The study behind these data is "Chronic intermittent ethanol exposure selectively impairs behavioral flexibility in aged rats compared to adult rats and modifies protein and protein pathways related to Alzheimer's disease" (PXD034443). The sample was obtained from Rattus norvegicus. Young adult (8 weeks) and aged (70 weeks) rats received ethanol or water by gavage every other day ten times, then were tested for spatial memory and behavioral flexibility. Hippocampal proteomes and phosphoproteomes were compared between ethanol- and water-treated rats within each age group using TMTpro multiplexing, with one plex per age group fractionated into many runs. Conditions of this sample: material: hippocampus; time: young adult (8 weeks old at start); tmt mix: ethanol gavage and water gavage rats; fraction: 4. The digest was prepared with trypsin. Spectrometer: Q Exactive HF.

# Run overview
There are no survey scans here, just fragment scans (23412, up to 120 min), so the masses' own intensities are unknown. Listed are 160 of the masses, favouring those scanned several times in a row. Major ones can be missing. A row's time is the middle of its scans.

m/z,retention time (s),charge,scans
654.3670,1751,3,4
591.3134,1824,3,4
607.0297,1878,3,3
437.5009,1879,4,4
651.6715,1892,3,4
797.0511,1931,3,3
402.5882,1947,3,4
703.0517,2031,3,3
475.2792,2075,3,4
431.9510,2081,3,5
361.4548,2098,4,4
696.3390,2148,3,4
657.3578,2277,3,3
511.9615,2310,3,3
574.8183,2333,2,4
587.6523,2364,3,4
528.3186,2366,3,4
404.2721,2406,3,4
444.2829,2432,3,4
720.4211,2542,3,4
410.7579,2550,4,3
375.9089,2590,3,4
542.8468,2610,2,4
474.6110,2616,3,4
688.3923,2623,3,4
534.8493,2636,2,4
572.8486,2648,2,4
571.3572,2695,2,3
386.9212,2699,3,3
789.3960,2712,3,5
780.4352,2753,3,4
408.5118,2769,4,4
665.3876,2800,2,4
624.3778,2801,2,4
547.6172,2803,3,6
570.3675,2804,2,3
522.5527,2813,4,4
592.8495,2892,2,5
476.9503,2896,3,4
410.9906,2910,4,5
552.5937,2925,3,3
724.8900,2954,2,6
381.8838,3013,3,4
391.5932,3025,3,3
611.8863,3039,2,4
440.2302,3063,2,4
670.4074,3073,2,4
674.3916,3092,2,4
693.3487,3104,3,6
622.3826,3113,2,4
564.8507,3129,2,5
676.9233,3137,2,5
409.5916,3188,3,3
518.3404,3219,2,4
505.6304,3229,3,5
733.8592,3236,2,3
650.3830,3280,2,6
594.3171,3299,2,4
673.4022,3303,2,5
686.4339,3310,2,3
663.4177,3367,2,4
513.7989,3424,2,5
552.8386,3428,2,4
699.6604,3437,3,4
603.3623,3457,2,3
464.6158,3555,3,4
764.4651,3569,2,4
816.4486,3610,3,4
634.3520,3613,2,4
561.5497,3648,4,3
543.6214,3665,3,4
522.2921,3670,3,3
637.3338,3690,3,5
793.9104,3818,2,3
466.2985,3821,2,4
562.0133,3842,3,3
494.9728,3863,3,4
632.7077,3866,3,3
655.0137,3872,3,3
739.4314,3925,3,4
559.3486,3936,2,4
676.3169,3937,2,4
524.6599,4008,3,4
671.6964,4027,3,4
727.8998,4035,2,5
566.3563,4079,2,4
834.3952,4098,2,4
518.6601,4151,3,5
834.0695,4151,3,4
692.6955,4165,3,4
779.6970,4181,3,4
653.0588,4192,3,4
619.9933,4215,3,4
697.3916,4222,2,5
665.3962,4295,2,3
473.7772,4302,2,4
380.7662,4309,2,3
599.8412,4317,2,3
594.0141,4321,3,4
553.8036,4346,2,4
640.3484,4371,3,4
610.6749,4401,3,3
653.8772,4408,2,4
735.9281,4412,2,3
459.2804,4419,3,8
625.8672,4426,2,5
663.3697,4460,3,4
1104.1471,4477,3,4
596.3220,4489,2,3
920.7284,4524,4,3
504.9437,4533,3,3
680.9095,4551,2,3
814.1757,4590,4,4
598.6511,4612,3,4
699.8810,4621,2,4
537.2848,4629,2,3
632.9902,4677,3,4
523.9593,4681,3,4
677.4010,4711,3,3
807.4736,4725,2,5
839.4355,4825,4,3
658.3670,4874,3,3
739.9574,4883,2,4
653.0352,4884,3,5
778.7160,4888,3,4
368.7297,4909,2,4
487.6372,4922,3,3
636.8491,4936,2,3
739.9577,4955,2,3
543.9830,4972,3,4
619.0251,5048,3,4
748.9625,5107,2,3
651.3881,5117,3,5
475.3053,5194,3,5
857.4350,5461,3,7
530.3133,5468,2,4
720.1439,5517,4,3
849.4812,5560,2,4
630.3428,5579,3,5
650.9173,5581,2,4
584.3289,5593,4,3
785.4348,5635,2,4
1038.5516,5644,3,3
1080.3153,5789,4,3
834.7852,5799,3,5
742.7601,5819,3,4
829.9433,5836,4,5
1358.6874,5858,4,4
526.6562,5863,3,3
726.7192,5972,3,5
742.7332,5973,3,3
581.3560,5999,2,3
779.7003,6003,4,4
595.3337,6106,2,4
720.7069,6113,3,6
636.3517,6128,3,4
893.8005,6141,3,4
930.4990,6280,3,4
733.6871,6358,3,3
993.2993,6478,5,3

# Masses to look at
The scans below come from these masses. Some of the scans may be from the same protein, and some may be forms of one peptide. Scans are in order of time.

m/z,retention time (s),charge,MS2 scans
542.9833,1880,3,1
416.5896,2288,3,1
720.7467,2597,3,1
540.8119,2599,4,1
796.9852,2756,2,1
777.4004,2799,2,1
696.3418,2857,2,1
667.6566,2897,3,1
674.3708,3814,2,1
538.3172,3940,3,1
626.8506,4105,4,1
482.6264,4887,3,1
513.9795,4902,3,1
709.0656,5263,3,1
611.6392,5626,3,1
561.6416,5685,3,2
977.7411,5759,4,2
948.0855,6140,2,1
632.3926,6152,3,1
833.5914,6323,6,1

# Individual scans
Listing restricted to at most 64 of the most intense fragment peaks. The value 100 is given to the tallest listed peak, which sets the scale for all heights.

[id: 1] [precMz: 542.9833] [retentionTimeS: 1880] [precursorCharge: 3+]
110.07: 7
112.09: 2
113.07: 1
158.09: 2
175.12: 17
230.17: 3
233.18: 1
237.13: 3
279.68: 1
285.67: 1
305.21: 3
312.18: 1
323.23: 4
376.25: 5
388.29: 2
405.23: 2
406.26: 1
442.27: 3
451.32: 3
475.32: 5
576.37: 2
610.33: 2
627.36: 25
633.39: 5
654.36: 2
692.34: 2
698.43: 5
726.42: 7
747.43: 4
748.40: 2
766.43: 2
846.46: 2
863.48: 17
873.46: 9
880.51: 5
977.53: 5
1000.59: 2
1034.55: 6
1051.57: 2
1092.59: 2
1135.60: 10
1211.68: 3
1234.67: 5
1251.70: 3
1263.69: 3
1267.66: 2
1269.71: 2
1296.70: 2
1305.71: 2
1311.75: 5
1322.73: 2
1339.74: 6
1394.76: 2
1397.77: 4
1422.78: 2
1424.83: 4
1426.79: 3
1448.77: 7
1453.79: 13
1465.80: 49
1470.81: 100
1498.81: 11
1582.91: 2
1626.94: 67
Ions assigned: {"175.12": "y1 +R", "627.36": "y5", "880.51": "y7 +PR", "1051.57": "y9 +GN", "1251.70": "y11 +VT", "376.25": "b1 +(tmtpro)-A", "475.32": "b2 +V", "576.37": "b3 +T", "633.39": "b4 +G", "747.43": "b5 +N", "1000.59": "b7 +PR", "1211.68": "b9 +PN", "1339.74": "b10 +Q", "158.09": "y1-NH3", "610.33": "y5-NH3", "766.43": "y6-NH3", "863.48": "y7-NH3", "977.53": "y8-NH3", "1034.55": "y9-NH3", "1135.60": "y10-NH3", "1234.67": "y11-NH3", "1311.75": "a10", "1626.94": "prec", "112.09": "immonium R-NH3", "305.21": "intact tag"}
Best hit: (tmtpro)-AVTGNPRPNQIR
Match confidence: 99%

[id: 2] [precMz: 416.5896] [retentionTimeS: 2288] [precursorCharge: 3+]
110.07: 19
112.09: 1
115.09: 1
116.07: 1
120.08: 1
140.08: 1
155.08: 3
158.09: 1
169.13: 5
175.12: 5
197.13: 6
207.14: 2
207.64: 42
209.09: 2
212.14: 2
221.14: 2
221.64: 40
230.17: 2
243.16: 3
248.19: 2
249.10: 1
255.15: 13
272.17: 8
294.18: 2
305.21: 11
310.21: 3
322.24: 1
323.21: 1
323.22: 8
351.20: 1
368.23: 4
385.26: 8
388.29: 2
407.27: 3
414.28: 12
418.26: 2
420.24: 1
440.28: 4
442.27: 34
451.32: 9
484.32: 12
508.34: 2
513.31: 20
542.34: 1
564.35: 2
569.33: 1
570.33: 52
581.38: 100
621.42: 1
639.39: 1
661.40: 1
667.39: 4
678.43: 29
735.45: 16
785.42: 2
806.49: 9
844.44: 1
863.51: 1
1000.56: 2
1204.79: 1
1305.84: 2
Ions assigned: {"175.12": "y1 +R", "272.17": "y2 +P", "385.26": "y3 +L", "484.32": "y4 +V", "581.38": "y5 +P", "678.43": "y6 +P", "735.45": "y7 +G", "368.23": "y7++", "806.49": "y8 +A", "442.27": "b1 +(tmtpro)-H", "221.64": "b1++", "513.31": "b2 +A", "570.33": "b3 +G", "667.39": "b4 +P", "863.51": "b6 +PV", "158.09": "y1-NH3", "255.15": "y2-NH3", "564.35": "y5-NH3", "661.40": "y6-NH3", "414.28": "a1", "542.34": "a3", "639.39": "a4", "155.08": "internal GP", "169.13": "internal PV-CO", "197.13": "internal PV", "294.18": "internal PPV", "310.21": "internal PVL", "351.20": "internal GPPV", "407.27": "internal PPVL", "110.07": "immonium H", "112.09": "immonium R-NH3", "305.21": "intact tag"}
Best hit: (tmtpro)-HAGPPVLPR
Match confidence: 99%

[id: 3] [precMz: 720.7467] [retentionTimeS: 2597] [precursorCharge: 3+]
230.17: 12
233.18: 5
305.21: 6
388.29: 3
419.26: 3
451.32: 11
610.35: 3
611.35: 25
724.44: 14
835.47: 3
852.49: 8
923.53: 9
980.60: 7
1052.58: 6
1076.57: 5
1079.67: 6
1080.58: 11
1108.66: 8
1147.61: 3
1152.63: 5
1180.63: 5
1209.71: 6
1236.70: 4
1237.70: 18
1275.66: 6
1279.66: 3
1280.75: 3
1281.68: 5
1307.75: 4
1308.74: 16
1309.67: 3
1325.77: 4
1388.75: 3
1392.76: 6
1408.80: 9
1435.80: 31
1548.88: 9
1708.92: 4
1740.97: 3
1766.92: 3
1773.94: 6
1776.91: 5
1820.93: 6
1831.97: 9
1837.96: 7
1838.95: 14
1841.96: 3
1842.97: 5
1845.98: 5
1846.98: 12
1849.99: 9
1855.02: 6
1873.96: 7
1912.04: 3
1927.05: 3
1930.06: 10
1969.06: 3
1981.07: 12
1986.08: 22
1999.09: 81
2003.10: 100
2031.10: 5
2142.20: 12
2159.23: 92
Ions assigned: {"451.32": "y1 +K(tmtpro)", "611.35": "y2 +C(cam)", "724.44": "y3 +I", "852.49": "y4 +Q", "923.53": "y5 +A", "1052.58": "y6 +E", "1180.63": "y7 +Q", "1309.67": "y8 +E", "419.26": "b1 +(tmtpro)-N", "980.60": "b3 +K(tmtpro)E", "1108.66": "b4 +Q", "1237.70": "b5 +E", "1308.74": "b6 +A", "835.47": "y4-NH3", "610.35": "b5-H2O++", "1209.71": "a5", "1280.75": "a6", "305.21": "intact tag"}
Best hit: (tmtpro)-NK(tmtpro)EQEAQIC(cam)K(tmtpro)
Match confidence: 99%

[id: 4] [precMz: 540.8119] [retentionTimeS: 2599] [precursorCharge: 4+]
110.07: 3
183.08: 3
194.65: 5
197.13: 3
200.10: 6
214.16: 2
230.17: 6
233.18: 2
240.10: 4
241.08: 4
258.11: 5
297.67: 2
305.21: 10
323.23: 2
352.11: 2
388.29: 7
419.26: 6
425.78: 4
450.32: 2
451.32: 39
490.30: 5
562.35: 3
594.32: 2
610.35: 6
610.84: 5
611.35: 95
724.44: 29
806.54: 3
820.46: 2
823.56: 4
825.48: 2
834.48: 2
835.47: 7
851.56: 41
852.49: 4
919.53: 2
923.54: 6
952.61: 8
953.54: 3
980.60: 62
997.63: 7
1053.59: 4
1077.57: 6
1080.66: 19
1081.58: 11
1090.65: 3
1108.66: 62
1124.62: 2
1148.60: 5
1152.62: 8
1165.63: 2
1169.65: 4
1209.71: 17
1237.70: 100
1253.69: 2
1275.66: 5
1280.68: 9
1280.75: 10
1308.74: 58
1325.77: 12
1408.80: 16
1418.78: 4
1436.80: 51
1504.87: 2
The same neutral mass as scan 3, in a different charge state and at about the same time. Shared peaks include that scan's b4, b5, b6, y1, y2, y3, y4 and y5.
Ions assigned: {"451.32": "y1 +K(tmtpro)", "611.35": "y2 +C(cam)", "724.44": "y3 +I", "852.49": "y4 +Q", "923.54": "y5 +A", "419.26": "b1 +(tmtpro)-N", "851.56": "b2 +K(tmtpro)", "980.60": "b3 +E", "1108.66": "b4 +Q", "1237.70": "b5 +E", "1308.74": "b6 +A", "1436.80": "b7 +Q", "594.32": "y2-NH3", "297.67": "y2-NH3++", "834.48": "y4-H2O", "835.47": "y4-NH3", "1090.65": "b4-H2O", "610.35": "b5-H2O++", "610.84": "b5-NH3++", "1418.78": "b7-H2O", "823.56": "a2", "952.61": "a3", "1080.66": "a4", "1209.71": "a5", "1280.75": "a6", "1408.80": "a7", "200.10": "internal AQ", "240.10": "internal EQ-H2O", "258.11": "internal EQ", "562.35": "internal K(tmtpro)E", "305.21": "intact tag"}
Best hit: (tmtpro)-NK(tmtpro)EQEAQIC(cam)K(tmtpro)
Match confidence: 99%

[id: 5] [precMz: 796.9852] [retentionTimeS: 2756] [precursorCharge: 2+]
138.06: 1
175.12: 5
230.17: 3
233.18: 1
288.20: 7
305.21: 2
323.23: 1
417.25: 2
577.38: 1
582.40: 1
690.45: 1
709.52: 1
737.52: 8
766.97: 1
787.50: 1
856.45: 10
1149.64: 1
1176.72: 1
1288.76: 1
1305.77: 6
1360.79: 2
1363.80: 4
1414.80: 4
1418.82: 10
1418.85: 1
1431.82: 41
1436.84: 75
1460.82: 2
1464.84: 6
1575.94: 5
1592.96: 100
Ions assigned: {"175.12": "y1 +R", "288.20": "y2 +I", "417.25": "y3 +E", "856.45": "y7", "737.52": "b1 +(tmtpro)-K(tmtpro)", "1176.72": "b5", "1305.77": "b6 +E", "1418.85": "b7 +I", "709.52": "a1", "1592.96": "prec", "305.21": "intact tag"}
Best hit: (tmtpro)-K(tmtpro)PNVEEIR
Match confidence: 90%

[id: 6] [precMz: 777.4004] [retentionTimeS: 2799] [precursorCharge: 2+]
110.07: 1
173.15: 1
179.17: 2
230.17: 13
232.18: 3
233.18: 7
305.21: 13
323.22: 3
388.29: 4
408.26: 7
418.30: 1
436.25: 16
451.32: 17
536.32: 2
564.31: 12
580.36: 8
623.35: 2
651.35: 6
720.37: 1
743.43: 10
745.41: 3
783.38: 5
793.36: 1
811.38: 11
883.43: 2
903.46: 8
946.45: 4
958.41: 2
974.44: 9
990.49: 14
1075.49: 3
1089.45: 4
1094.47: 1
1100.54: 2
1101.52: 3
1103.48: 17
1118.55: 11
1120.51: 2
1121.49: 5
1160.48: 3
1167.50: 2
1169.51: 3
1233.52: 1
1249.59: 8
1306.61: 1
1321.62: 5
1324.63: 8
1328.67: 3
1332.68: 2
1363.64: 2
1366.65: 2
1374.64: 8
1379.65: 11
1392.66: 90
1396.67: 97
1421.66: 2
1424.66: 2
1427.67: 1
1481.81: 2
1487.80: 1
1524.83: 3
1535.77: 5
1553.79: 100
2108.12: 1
Ions assigned: {"451.32": "y1 +K(tmtpro)", "580.36": "y2 +E", "743.43": "y3 +Y", "903.46": "y4 +C(cam)", "990.49": "y5 +S", "1118.55": "y6 +Q", "436.25": "b1 +(tmtpro)-M", "564.31": "b2 +Q", "651.35": "b3 +S", "811.38": "b4 +C(cam)", "974.44": "b5 +Y", "1103.48": "b6 +E", "1100.54": "y6-H2O", "1101.52": "y6-NH3", "793.36": "b4-H2O", "408.26": "a1", "536.32": "a2", "623.35": "a3", "783.38": "a4", "946.45": "a5", "1075.49": "a6", "1553.79": "prec", "305.21": "intact tag"}
Best hit: (tmtpro)-MQSC(cam)YEK(tmtpro)
Match confidence: 99%

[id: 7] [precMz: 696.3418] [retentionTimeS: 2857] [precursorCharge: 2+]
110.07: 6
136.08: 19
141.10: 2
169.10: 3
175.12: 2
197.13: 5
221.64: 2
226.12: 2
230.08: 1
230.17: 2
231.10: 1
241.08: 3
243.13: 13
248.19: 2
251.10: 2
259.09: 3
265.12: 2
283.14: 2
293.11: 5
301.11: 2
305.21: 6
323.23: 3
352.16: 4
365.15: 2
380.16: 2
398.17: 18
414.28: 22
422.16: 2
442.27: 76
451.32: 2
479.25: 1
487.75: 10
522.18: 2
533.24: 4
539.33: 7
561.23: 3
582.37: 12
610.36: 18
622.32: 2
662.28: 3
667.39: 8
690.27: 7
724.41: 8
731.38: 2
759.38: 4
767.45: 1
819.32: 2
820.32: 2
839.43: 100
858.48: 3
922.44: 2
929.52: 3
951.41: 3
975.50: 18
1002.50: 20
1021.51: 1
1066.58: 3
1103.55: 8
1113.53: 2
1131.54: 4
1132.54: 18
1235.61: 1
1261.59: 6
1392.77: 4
Ions assigned: {"442.27": "b1 +(tmtpro)-H", "539.33": "b2 +P", "610.36": "b3 +A", "667.39": "b4 +G", "724.41": "b5 +G", "839.43": "b6 +D", "1002.50": "b7 +Y", "1131.54": "b8 +E", "243.13": "y2-H2O", "1113.53": "b8-H2O", "414.28": "a1", "582.37": "a3", "1103.55": "a8", "141.10": "internal PA-CO", "169.10": "internal PA", "226.12": "internal PAG", "230.08": "internal GGD", "231.10": "internal EE-CO", "241.08": "internal EE-H2O", "259.09": "internal EE", "265.12": "internal YE-CO", "283.14": "internal PAGG", "293.11": "internal YE", "301.11": "internal AGGD", "398.17": "internal PAGGD", "422.16": "internal YEE", "561.23": "internal PAGGDY", "110.07": "immonium H", "136.08": "immonium Y", "305.21": "intact tag"}
Best hit: (tmtpro)-HPAGGDYEEL
Match confidence: 99%

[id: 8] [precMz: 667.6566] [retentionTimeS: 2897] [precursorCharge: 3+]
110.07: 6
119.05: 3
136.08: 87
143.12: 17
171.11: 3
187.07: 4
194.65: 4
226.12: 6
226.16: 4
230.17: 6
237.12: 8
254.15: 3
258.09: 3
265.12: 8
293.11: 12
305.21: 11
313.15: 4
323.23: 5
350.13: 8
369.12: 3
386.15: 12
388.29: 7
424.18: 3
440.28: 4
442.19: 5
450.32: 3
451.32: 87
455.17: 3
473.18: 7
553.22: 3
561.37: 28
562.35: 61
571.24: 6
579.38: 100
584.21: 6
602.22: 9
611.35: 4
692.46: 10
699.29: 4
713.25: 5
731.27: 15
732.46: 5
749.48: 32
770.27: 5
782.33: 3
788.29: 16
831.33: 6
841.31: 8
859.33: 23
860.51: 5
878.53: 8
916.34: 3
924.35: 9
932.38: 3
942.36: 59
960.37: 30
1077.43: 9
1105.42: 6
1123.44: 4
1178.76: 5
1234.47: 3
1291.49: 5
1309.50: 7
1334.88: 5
Ions assigned: {"451.32": "y1 +K(tmtpro)", "226.16": "y1++", "579.38": "y2 +Q", "692.46": "y3 +I", "749.48": "y4 +G", "878.53": "y5 +E", "258.09": "b2 +C(cam)P", "386.15": "b3 +Q", "473.18": "b4 +S", "602.22": "b5 +E", "731.27": "b6 +E", "788.29": "b7 +G", "859.33": "b8 +A", "960.37": "b9 +T", "1123.44": "b10 +Y", "1309.50": "b12 +EG", "561.37": "y2-H2O", "562.35": "y2-NH3", "732.46": "y4-NH3", "860.51": "y5-H2O", "369.12": "b3-NH3", "455.17": "b4-H2O", "584.21": "b5-H2O", "713.25": "b6-H2O", "770.27": "b7-H2O", "841.31": "b8-H2O", "942.36": "b9-H2O", "1105.42": "b10-H2O", "1234.47": "b11-H2O", "1291.49": "b12-H2O", "831.33": "a8", "932.38": "a9", "143.12": "internal GI-CO", "171.11": "internal GI", "187.07": "internal EG", "226.12": "internal PQ", "237.12": "internal TY-CO", "265.12": "internal TY", "293.11": "internal YE", "313.15": "internal PQS", "350.13": "internal YEG", "442.19": "internal PQSE", "571.24": "internal PQSEE", "136.08": "immonium Y", "305.21": "intact tag"}
Best hit: C(cam)PQSEEGATYEGIQK(tmtpro)
Match confidence: 98%

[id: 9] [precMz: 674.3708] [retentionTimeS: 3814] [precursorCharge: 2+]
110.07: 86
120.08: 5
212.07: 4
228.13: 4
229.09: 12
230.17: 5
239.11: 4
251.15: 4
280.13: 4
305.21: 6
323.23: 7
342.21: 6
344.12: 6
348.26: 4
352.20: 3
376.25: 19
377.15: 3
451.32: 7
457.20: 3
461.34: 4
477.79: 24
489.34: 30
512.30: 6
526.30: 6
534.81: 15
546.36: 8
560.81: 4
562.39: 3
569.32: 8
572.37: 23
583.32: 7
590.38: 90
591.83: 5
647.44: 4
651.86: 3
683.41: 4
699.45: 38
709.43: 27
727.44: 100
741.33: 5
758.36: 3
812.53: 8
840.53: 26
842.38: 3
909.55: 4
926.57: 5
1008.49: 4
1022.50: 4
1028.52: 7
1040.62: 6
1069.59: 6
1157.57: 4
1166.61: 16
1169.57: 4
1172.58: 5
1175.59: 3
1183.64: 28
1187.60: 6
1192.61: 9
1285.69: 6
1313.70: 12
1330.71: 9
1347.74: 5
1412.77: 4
Ions assigned: {"280.13": "y2 +NF", "758.36": "y6", "376.25": "b1 +(tmtpro)-A", "489.34": "b2 +I", "590.38": "b3 +T", "727.44": "b4 +H", "840.53": "b5 +L", "477.79": "b6++ +N", "534.81": "b7++ +N", "591.83": "b8++ +N", "377.15": "y3-NH3", "741.33": "y6-NH3", "842.38": "y7-NH3", "572.37": "b3-H2O", "709.43": "b4-H2O", "526.30": "b7-NH3++", "583.32": "b8-NH3++", "348.26": "a1", "461.34": "a2", "562.39": "a3", "699.45": "a4", "812.53": "a5", "1347.74": "prec", "228.13": "internal LN", "229.09": "internal NN", "239.11": "internal TH", "251.15": "internal HL", "352.20": "internal ITH", "110.07": "immonium H", "120.08": "immonium F", "305.21": "intact tag"}
Best hit: (tmtpro)-AITHLNNNF
Match confidence: 99%

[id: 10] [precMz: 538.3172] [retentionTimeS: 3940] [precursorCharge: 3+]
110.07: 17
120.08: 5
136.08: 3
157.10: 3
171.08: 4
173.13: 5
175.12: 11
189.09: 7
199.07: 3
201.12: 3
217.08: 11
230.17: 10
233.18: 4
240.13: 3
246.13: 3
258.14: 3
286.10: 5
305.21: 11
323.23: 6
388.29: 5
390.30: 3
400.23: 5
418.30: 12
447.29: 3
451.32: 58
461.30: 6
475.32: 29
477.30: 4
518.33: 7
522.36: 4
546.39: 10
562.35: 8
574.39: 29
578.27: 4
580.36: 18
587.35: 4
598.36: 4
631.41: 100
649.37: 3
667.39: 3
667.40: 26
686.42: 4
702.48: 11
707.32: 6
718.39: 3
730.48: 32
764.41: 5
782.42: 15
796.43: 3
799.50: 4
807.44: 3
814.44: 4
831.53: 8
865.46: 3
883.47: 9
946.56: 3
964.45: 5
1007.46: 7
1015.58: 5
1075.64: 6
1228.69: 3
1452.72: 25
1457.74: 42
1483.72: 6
Ions assigned: {"451.32": "y1 +K(tmtpro)", "580.36": "y2 +E", "667.40": "y3 +S", "782.42": "y4 +D", "883.47": "y5 +T", "418.30": "b1 +(tmtpro)-L", "475.32": "b2 +G", "574.39": "b3 +V", "631.41": "b4 +G", "730.48": "b5 +V", "831.53": "b6 +T", "946.56": "b7 +D", "562.35": "y2-H2O", "764.41": "y4-H2O", "865.46": "y5-H2O", "1015.58": "b8-H2O", "390.30": "a1", "546.39": "a3", "702.48": "a5", "157.10": "internal GV", "173.13": "internal VT-CO", "189.09": "internal TD-CO", "199.07": "internal TD-H2O", "201.12": "internal VT", "217.08": "internal TD", "240.13": "internal GVT-H2O", "258.14": "internal GVT", "305.21": "intact tag"}
Best hit: (tmtpro)-LGVGVTDSEK(tmtpro)
Match confidence: 99%

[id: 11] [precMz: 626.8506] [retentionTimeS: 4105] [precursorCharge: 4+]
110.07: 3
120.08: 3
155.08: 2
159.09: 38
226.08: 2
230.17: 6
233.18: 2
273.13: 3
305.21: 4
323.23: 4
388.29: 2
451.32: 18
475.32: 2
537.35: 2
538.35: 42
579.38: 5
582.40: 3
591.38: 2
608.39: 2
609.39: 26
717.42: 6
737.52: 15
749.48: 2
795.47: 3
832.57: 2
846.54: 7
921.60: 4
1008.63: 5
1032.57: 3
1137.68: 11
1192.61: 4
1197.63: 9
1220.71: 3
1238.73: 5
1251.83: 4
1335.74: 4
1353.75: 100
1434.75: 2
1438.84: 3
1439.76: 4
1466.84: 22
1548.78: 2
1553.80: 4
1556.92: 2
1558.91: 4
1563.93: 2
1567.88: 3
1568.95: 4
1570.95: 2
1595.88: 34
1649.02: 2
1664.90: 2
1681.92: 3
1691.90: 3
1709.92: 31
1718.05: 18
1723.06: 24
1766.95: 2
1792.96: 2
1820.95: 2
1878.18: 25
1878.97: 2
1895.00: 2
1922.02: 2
Ions assigned: {"451.32": "y1 +K(tmtpro)", "538.35": "y2 +S", "609.39": "y3 +A", "795.47": "y4 +W", "737.52": "b1 +(tmtpro)-K(tmtpro)", "921.60": "b3 +PS", "1008.63": "b4 +S", "1137.68": "b5 +E", "1238.73": "b6 +T", "1353.75": "b7 +D", "1466.84": "b8 +I", "1595.88": "b9 +E", "1709.92": "b10 +N", "591.38": "y3-H2O", "1220.71": "b6-H2O", "1335.74": "b7-H2O", "1691.90": "b10-H2O", "1878.97": "b11-NH3", "1438.84": "a8", "1567.88": "a9", "1681.92": "a10", "159.09": "immonium W", "305.21": "intact tag"}
Best hit: (tmtpro)-K(tmtpro)PSSETDIENWASK(tmtpro)
Match confidence: 99%

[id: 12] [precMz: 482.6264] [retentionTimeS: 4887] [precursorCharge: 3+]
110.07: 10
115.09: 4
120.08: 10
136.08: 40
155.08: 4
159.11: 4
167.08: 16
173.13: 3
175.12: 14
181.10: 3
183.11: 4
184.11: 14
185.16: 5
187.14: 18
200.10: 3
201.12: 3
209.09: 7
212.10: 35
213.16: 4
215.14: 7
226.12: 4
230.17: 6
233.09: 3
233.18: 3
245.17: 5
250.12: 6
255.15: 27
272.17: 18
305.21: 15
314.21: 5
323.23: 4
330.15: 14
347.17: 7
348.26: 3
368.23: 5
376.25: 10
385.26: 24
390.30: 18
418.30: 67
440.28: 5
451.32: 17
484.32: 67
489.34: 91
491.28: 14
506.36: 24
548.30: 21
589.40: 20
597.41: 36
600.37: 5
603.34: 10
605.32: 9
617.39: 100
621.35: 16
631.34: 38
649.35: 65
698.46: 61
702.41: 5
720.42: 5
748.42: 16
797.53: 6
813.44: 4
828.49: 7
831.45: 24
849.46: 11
Ions assigned: {"175.12": "y1 +R", "272.17": "y2 +P", "385.26": "y3 +L", "484.32": "y4 +V", "597.41": "y5 +L", "698.46": "y6 +T", "797.53": "y7 +V", "376.25": "b1 +(tmtpro)-A", "491.28": "b2 +D", "548.30": "b3 +G", "649.35": "b4 +T", "748.42": "b5 +V", "849.46": "b6 +T", "255.15": "y2-NH3", "368.23": "y3-NH3", "631.34": "b4-H2O", "831.45": "b6-H2O", "348.26": "a1", "621.35": "a4", "720.42": "a5", "173.13": "internal TV-CO", "183.11": "internal TV-H2O", "185.16": "internal LV-CO", "187.14": "internal TL-CO", "201.12": "internal TV", "213.16": "internal LV", "215.14": "internal TL", "314.21": "internal VTL", "305.21": "intact tag"}
Best hit: (tmtpro)-ADGTVTLVLPR
Match confidence: 99%

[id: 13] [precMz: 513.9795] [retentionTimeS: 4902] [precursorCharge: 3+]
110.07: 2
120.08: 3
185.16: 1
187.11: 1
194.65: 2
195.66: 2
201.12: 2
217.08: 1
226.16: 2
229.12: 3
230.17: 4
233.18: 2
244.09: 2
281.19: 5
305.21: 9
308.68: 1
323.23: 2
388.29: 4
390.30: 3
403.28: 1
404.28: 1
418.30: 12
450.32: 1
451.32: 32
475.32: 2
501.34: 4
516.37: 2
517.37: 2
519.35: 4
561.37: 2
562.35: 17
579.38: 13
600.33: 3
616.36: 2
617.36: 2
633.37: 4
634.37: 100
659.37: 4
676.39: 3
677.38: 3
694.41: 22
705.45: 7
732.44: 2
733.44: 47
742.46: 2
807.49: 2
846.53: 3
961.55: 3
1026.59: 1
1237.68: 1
Ions assigned: {"451.32": "y1 +K(tmtpro)", "226.16": "y1++", "579.38": "y2 +Q", "694.41": "y3 +D", "807.49": "y4 +L", "418.30": "b1 +(tmtpro)-I", "519.35": "b2 +T", "634.37": "b3 +D", "733.44": "b4 +V", "846.53": "b5 +L", "961.55": "b6 +D", "561.37": "y2-H2O", "562.35": "y2-NH3", "676.39": "y3-H2O", "677.38": "y3-NH3", "501.34": "b2-H2O", "616.36": "b3-H2O", "390.30": "a1", "705.45": "a4", "201.12": "internal LD-CO", "217.08": "internal TD", "229.12": "internal LD", "244.09": "internal DQ", "305.21": "intact tag"}
Best hit: (tmtpro)-ITDVLDQK(tmtpro)
Match confidence: 99%

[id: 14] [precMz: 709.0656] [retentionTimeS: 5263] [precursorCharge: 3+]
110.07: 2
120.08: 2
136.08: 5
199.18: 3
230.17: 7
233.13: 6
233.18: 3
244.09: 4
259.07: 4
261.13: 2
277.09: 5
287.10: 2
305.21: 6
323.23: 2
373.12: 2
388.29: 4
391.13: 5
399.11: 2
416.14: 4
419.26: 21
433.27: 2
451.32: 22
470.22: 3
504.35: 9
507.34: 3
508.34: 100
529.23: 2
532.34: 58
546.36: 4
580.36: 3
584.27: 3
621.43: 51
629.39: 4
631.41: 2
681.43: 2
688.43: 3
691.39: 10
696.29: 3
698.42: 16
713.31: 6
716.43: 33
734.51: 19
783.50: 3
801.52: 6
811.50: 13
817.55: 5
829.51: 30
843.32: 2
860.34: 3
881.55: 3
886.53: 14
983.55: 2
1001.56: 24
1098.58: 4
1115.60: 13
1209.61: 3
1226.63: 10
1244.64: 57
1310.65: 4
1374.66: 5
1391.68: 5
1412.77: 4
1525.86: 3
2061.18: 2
Ions assigned: {"451.32": "y1 +K(tmtpro)", "508.34": "y2 +G", "621.43": "y3 +I", "734.51": "y4 +L", "881.55": "y5 +M(ox)", "419.26": "b1 +(tmtpro)-N", "532.34": "b2 +L", "629.39": "b3 +P", "716.43": "b4 +S", "829.51": "b5 +L", "886.53": "b6 +G", "1001.56": "b7 +D", "1115.60": "b8 +N", "1244.64": "b9 +E", "1391.68": "b10 +M(ox)", "817.55": "y5-CH4SO", "698.42": "b4-H2O", "811.50": "b5-H2O", "983.55": "b7-H2O", "1098.58": "b8-NH3", "1226.63": "b9-H2O", "1374.66": "b10-NH3", "504.35": "a2", "688.43": "a4", "801.52": "a5", "233.13": "internal M(ox)L-CO", "244.09": "internal NE", "259.07": "internal EM(ox)-H2O", "261.13": "internal M(ox)L", "277.09": "internal EM(ox)", "287.10": "internal GDN", "373.12": "internal NEM(ox)-H2O", "391.13": "internal NEM(ox)", "416.14": "internal GDNE", "470.22": "internal PSLGD", "584.27": "internal PSLGDN", "305.21": "intact tag"}
Best hit: (tmtpro)-NLPSLGDNEM(ox)LIGK(tmtpro)
Match confidence: 99%

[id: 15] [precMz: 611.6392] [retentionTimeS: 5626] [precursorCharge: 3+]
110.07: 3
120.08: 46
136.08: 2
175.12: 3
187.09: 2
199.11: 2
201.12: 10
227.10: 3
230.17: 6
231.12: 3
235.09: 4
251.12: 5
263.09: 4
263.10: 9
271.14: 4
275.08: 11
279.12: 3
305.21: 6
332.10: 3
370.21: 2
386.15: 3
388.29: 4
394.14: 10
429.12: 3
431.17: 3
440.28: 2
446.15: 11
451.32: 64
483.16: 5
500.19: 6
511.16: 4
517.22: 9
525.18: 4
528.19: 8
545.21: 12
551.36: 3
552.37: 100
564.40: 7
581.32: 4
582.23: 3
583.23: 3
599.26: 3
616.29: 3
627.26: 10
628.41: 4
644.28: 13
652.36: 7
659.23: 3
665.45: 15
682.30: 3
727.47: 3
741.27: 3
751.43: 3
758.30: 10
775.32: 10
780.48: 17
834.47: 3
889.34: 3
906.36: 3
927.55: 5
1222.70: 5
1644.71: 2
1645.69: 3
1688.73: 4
Ions assigned: {"451.32": "y1 +K(tmtpro)", "552.37": "y2 +T", "665.45": "y3 +I", "780.48": "y4 +D", "927.55": "y5 +F", "275.08": "b2 +NC(cam)", "446.15": "b4 +NG", "545.21": "b5 +V", "644.28": "b6 +V", "775.32": "b7 +M", "906.36": "b8 +M", "429.12": "b4-NH3", "528.19": "b5-NH3", "627.26": "b6-NH3", "758.30": "b7-NH3", "889.34": "b8-NH3", "517.22": "a5", "616.29": "a6", "231.12": "internal VM", "235.09": "internal MM-CO", "251.12": "internal MF-CO", "263.09": "internal MM", "263.10": "internal FD", "271.14": "internal NGV", "279.12": "internal MF", "332.10": "internal C(cam)NG", "370.21": "internal NGVV", "394.14": "internal MFD", "431.17": "internal C(cam)NGV", "525.18": "internal MMFD", "120.08": "immonium F", "305.21": "intact tag"}
Best hit: NC(cam)NGVVMMFDITK(tmtpro)
Match confidence: 99%

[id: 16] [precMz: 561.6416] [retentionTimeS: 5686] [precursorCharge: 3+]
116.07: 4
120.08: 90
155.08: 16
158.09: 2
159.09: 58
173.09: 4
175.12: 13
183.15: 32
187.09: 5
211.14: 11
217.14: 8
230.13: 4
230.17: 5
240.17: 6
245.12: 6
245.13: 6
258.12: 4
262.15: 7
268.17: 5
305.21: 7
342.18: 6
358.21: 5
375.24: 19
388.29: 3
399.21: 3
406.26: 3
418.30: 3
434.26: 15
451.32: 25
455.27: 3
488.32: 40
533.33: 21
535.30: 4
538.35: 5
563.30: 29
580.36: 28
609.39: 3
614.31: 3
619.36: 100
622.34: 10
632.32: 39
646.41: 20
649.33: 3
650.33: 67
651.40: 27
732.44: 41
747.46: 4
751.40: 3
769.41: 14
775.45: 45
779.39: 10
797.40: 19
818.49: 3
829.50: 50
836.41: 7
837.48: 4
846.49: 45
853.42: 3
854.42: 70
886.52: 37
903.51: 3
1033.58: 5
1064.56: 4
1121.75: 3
Ions assigned: {"175.12": "y1 +R", "262.15": "y2 +S", "375.24": "y3 +I", "488.32": "y4 +I", "619.36": "y5 +M", "732.44": "y6 +I", "829.50": "y7 +P", "886.52": "y8 +G", "1033.58": "y9 +F", "434.26": "b1 +(tmtpro)-E", "563.30": "b2 +E", "650.33": "b3 +S", "797.40": "b4 +F", "854.42": "b5 +G", "1064.56": "b7 +PI", "158.09": "y1-NH3", "245.12": "y2-NH3", "358.21": "y3-NH3", "632.32": "b3-H2O", "779.39": "b4-H2O", "836.41": "b5-H2O", "406.26": "a1", "535.30": "a2", "622.34": "a3", "769.41": "a4", "155.08": "internal GP", "183.15": "internal PI-CO", "211.14": "internal PI", "217.14": "internal IM-CO", "245.13": "internal IM", "268.17": "internal GPI", "342.18": "internal PIM", "399.21": "internal GPIM", "455.27": "internal PIMI", "120.08": "immonium F", "305.21": "intact tag"}
Best hit: (tmtpro)-EESFGPIMIISR
Match confidence: 99%

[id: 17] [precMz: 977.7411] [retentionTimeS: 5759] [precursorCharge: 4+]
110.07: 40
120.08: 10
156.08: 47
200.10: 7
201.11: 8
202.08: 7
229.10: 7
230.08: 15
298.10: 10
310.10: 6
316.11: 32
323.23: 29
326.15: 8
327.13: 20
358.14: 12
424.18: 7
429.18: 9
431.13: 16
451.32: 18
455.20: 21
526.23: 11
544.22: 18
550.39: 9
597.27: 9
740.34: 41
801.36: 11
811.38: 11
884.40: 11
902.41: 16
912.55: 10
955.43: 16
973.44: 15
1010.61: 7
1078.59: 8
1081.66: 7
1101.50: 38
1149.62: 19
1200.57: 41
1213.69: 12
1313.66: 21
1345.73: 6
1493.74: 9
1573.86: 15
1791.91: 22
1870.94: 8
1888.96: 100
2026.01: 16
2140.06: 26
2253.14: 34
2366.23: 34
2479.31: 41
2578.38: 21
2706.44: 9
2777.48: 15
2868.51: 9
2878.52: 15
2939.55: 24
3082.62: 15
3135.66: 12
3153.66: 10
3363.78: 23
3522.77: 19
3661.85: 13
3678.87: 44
Ions assigned: no ion series assigned
Best hit: unidentified

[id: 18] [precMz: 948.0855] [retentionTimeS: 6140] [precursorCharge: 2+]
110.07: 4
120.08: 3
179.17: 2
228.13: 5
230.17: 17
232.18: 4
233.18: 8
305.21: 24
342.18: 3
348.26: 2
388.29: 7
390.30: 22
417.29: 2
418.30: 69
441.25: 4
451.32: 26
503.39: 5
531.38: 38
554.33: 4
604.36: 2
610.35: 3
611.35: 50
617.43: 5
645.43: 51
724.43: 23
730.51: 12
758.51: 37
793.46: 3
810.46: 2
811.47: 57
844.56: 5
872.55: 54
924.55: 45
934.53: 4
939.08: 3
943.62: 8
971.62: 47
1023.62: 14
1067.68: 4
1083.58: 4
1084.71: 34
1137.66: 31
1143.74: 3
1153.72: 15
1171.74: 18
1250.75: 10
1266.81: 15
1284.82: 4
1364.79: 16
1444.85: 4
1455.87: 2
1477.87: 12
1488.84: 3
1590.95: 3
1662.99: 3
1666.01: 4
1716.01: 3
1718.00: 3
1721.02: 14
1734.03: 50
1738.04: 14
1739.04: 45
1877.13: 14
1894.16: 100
Ions assigned: {"451.32": "y1 +K(tmtpro)", "611.35": "y2 +C(cam)", "724.43": "y3 +I", "811.47": "y4 +S", "924.55": "y5 +L", "1023.62": "y6 +V", "1137.66": "y7 +N", "1250.75": "y8 +I", "1364.79": "y9 +N", "1477.87": "y10 +I", "418.30": "b1 +(tmtpro)-L", "531.38": "b2 +I", "645.43": "b3 +N", "758.51": "b4 +I", "872.55": "b5 +N", "971.62": "b6 +V", "1084.71": "b7 +L", "1171.74": "b8 +S", "1284.82": "b9 +I", "1444.85": "b10 +C(cam)", "793.46": "y4-H2O", "1067.68": "b7-NH3", "1153.72": "b8-H2O", "1266.81": "b9-H2O", "390.30": "a1", "503.39": "a2", "617.43": "a3", "730.51": "a4", "844.56": "a5", "943.62": "a6", "1143.74": "a8", "939.08": "prec-H2O++", "228.13": "internal IN", "342.18": "internal NIN", "441.25": "internal NINV", "305.21": "intact tag"}
Best hit: (tmtpro)-LININVLSIC(cam)K(tmtpro)
Match confidence: 99%

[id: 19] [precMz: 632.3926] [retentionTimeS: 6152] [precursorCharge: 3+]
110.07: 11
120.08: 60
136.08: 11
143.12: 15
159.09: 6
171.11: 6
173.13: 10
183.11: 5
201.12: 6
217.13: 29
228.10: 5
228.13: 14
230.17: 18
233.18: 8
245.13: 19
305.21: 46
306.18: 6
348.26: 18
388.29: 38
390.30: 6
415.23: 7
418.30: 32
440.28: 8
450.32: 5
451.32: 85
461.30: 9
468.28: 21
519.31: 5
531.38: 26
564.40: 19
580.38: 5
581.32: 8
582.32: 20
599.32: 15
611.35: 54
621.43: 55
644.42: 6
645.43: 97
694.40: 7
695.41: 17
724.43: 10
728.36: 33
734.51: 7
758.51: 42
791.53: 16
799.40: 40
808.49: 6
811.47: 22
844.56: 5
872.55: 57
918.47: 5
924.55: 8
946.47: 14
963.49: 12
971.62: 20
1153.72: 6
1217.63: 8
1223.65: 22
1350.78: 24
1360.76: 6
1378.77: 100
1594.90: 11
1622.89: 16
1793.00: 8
Same neutral mass as scan 18, at another charge and at about the same time. Recurring here: scan 18's b4, b5, b6, y1, y2, y3, y4 and y5.
Ions assigned: {"451.32": "y1 +K(tmtpro)", "611.35": "y2 +C(cam)", "306.18": "y2++", "724.43": "y3 +I", "811.47": "y4 +S", "924.55": "y5 +L", "418.30": "b1 +(tmtpro)-L", "531.38": "b2 +I", "645.43": "b3 +N", "758.51": "b4 +I", "872.55": "b5 +N", "971.62": "b6 +V", "1153.72": "b8-H2O", "390.30": "a1", "844.56": "a5", "305.21": "intact tag"}
Best hit: (tmtpro)-LININVLSIC(cam)K(tmtpro)
Match confidence: 99%

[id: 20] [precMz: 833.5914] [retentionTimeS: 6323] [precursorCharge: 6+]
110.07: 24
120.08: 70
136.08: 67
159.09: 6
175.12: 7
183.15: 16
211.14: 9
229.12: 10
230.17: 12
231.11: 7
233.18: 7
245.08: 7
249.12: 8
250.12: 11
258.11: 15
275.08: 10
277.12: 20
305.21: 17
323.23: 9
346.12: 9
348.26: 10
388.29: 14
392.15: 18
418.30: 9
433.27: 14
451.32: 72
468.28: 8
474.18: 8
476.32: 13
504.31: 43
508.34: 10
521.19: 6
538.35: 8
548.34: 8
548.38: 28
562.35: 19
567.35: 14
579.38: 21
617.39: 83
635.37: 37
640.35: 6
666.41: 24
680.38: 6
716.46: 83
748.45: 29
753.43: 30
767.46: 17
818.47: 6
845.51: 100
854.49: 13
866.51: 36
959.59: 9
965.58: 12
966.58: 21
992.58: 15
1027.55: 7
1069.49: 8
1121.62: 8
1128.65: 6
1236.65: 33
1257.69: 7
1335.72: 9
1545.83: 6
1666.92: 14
Ions assigned: {"451.32": "y1 +K(tmtpro)", "579.38": "y2 +Q", "666.41": "y3 +S", "767.46": "y4 +T", "854.49": "y5 +S", "1545.83": "y11", "433.27": "b1 +(tmtpro)-Q", "504.31": "b2 +A", "617.39": "b3 +L", "716.46": "b4 +V", "845.51": "b5 +E", "992.58": "b6 +F", "1121.62": "b7 +E", "1236.65": "b8 +D", "1335.72": "b9 +V", "562.35": "y2-NH3", "476.32": "a2", "229.12": "internal VE", "245.08": "internal ED", "258.11": "internal AAD", "275.08": "internal C(cam)N", "346.12": "internal AC(cam)N", "392.15": "internal FED", "521.19": "internal EFED", "110.07": "immonium H", "120.08": "immonium F", "136.08": "immonium Y", "305.21": "intact tag"}
Best hit: (tmtpro)-QALVEFEDVLGAC(cam)NAVNYAADNQIYIAGHPAFVNYSTSQK(tmtpro)
Match confidence: 90%

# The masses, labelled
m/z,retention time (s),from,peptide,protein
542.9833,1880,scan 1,(tmtpro)-AVTGNPRPNQIR,Cadm4
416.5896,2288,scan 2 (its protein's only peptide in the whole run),(tmtpro)-HAGPPVLPR,Hecw2 (rests on one peptide)
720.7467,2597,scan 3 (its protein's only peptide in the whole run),(tmtpro)-NK(tmtpro)EQEAQIC(cam)K(tmtpro),Gjc3 (rests on one peptide)
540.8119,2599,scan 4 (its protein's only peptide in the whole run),(tmtpro)-NK(tmtpro)EQEAQIC(cam)K(tmtpro),Gjc3 (rests on one peptide)
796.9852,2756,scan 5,(tmtpro)-K(tmtpro)PNVEEIR,Arhgap39
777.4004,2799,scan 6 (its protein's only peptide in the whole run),(tmtpro)-MQSC(cam)YEK(tmtpro),Niban2 (rests on one peptide)
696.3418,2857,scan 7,(tmtpro)-HPAGGDYEEL,Rabl6
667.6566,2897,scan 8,C(cam)PQSEEGATYEGIQK(tmtpro),Aldh1l1
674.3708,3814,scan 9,(tmtpro)-AITHLNNNF,Hnrnpl
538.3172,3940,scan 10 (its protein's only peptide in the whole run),(tmtpro)-LGVGVTDSEK(tmtpro),Kifc2 (rests on one peptide)
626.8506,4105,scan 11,(tmtpro)-K(tmtpro)PSSETDIENWASK(tmtpro),Arhgap39
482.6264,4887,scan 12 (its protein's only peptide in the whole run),(tmtpro)-ADGTVTLVLPR,Mblac1 (rests on one peptide)
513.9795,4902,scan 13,(tmtpro)-ITDVLDQK(tmtpro),Rufy1
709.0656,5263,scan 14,(tmtpro)-NLPSLGDNEM(ox)LIGK(tmtpro),Slc7a14
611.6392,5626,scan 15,NC(cam)NGVVMMFDITK(tmtpro),Rabl6
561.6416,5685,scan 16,(tmtpro)-EESFGPIMIISR,Aldh1l1
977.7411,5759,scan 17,unknown,-
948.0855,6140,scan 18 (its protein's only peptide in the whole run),(tmtpro)-LININVLSIC(cam)K(tmtpro),Hsd17b12 (rests on one peptide)
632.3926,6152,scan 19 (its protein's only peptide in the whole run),(tmtpro)-LININVLSIC(cam)K(tmtpro),Hsd17b12 (rests on one peptide)
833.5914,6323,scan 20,(tmtpro)-QALVEFEDVLGAC(cam)NAVNYAADNQIYIAGHPAFVNYSTSQK(tmtpro),Hnrnpl

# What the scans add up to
- Scans 5 and 11: 2 peptides of Rho GTPase-activating protein 39 (Arhgap39, A6HSD4). These scans cover residues 682-695 and 895-902 of its 1203 residues.
- Scans 7 and 15: 2 peptides of Rab-like protein 6 (Rabl6, A6JT87). These scans cover residues 139-151 and 722-731 of its 731 residues.
- Scans 8 and 16: 2 peptides of Cytosolic 10-formyltetrahydrofolate dehydrogenase (Aldh1l1, P28037). These scans cover residues 191-205 and 803-814 of its 902 residues.
- Scans 9 and 20: 2 peptides of Heterogeneous nuclear ribonucleoprotein L (Hnrnpl, F1LQ48). These scans cover residues 136-175 and 469-477 of its 623 residues.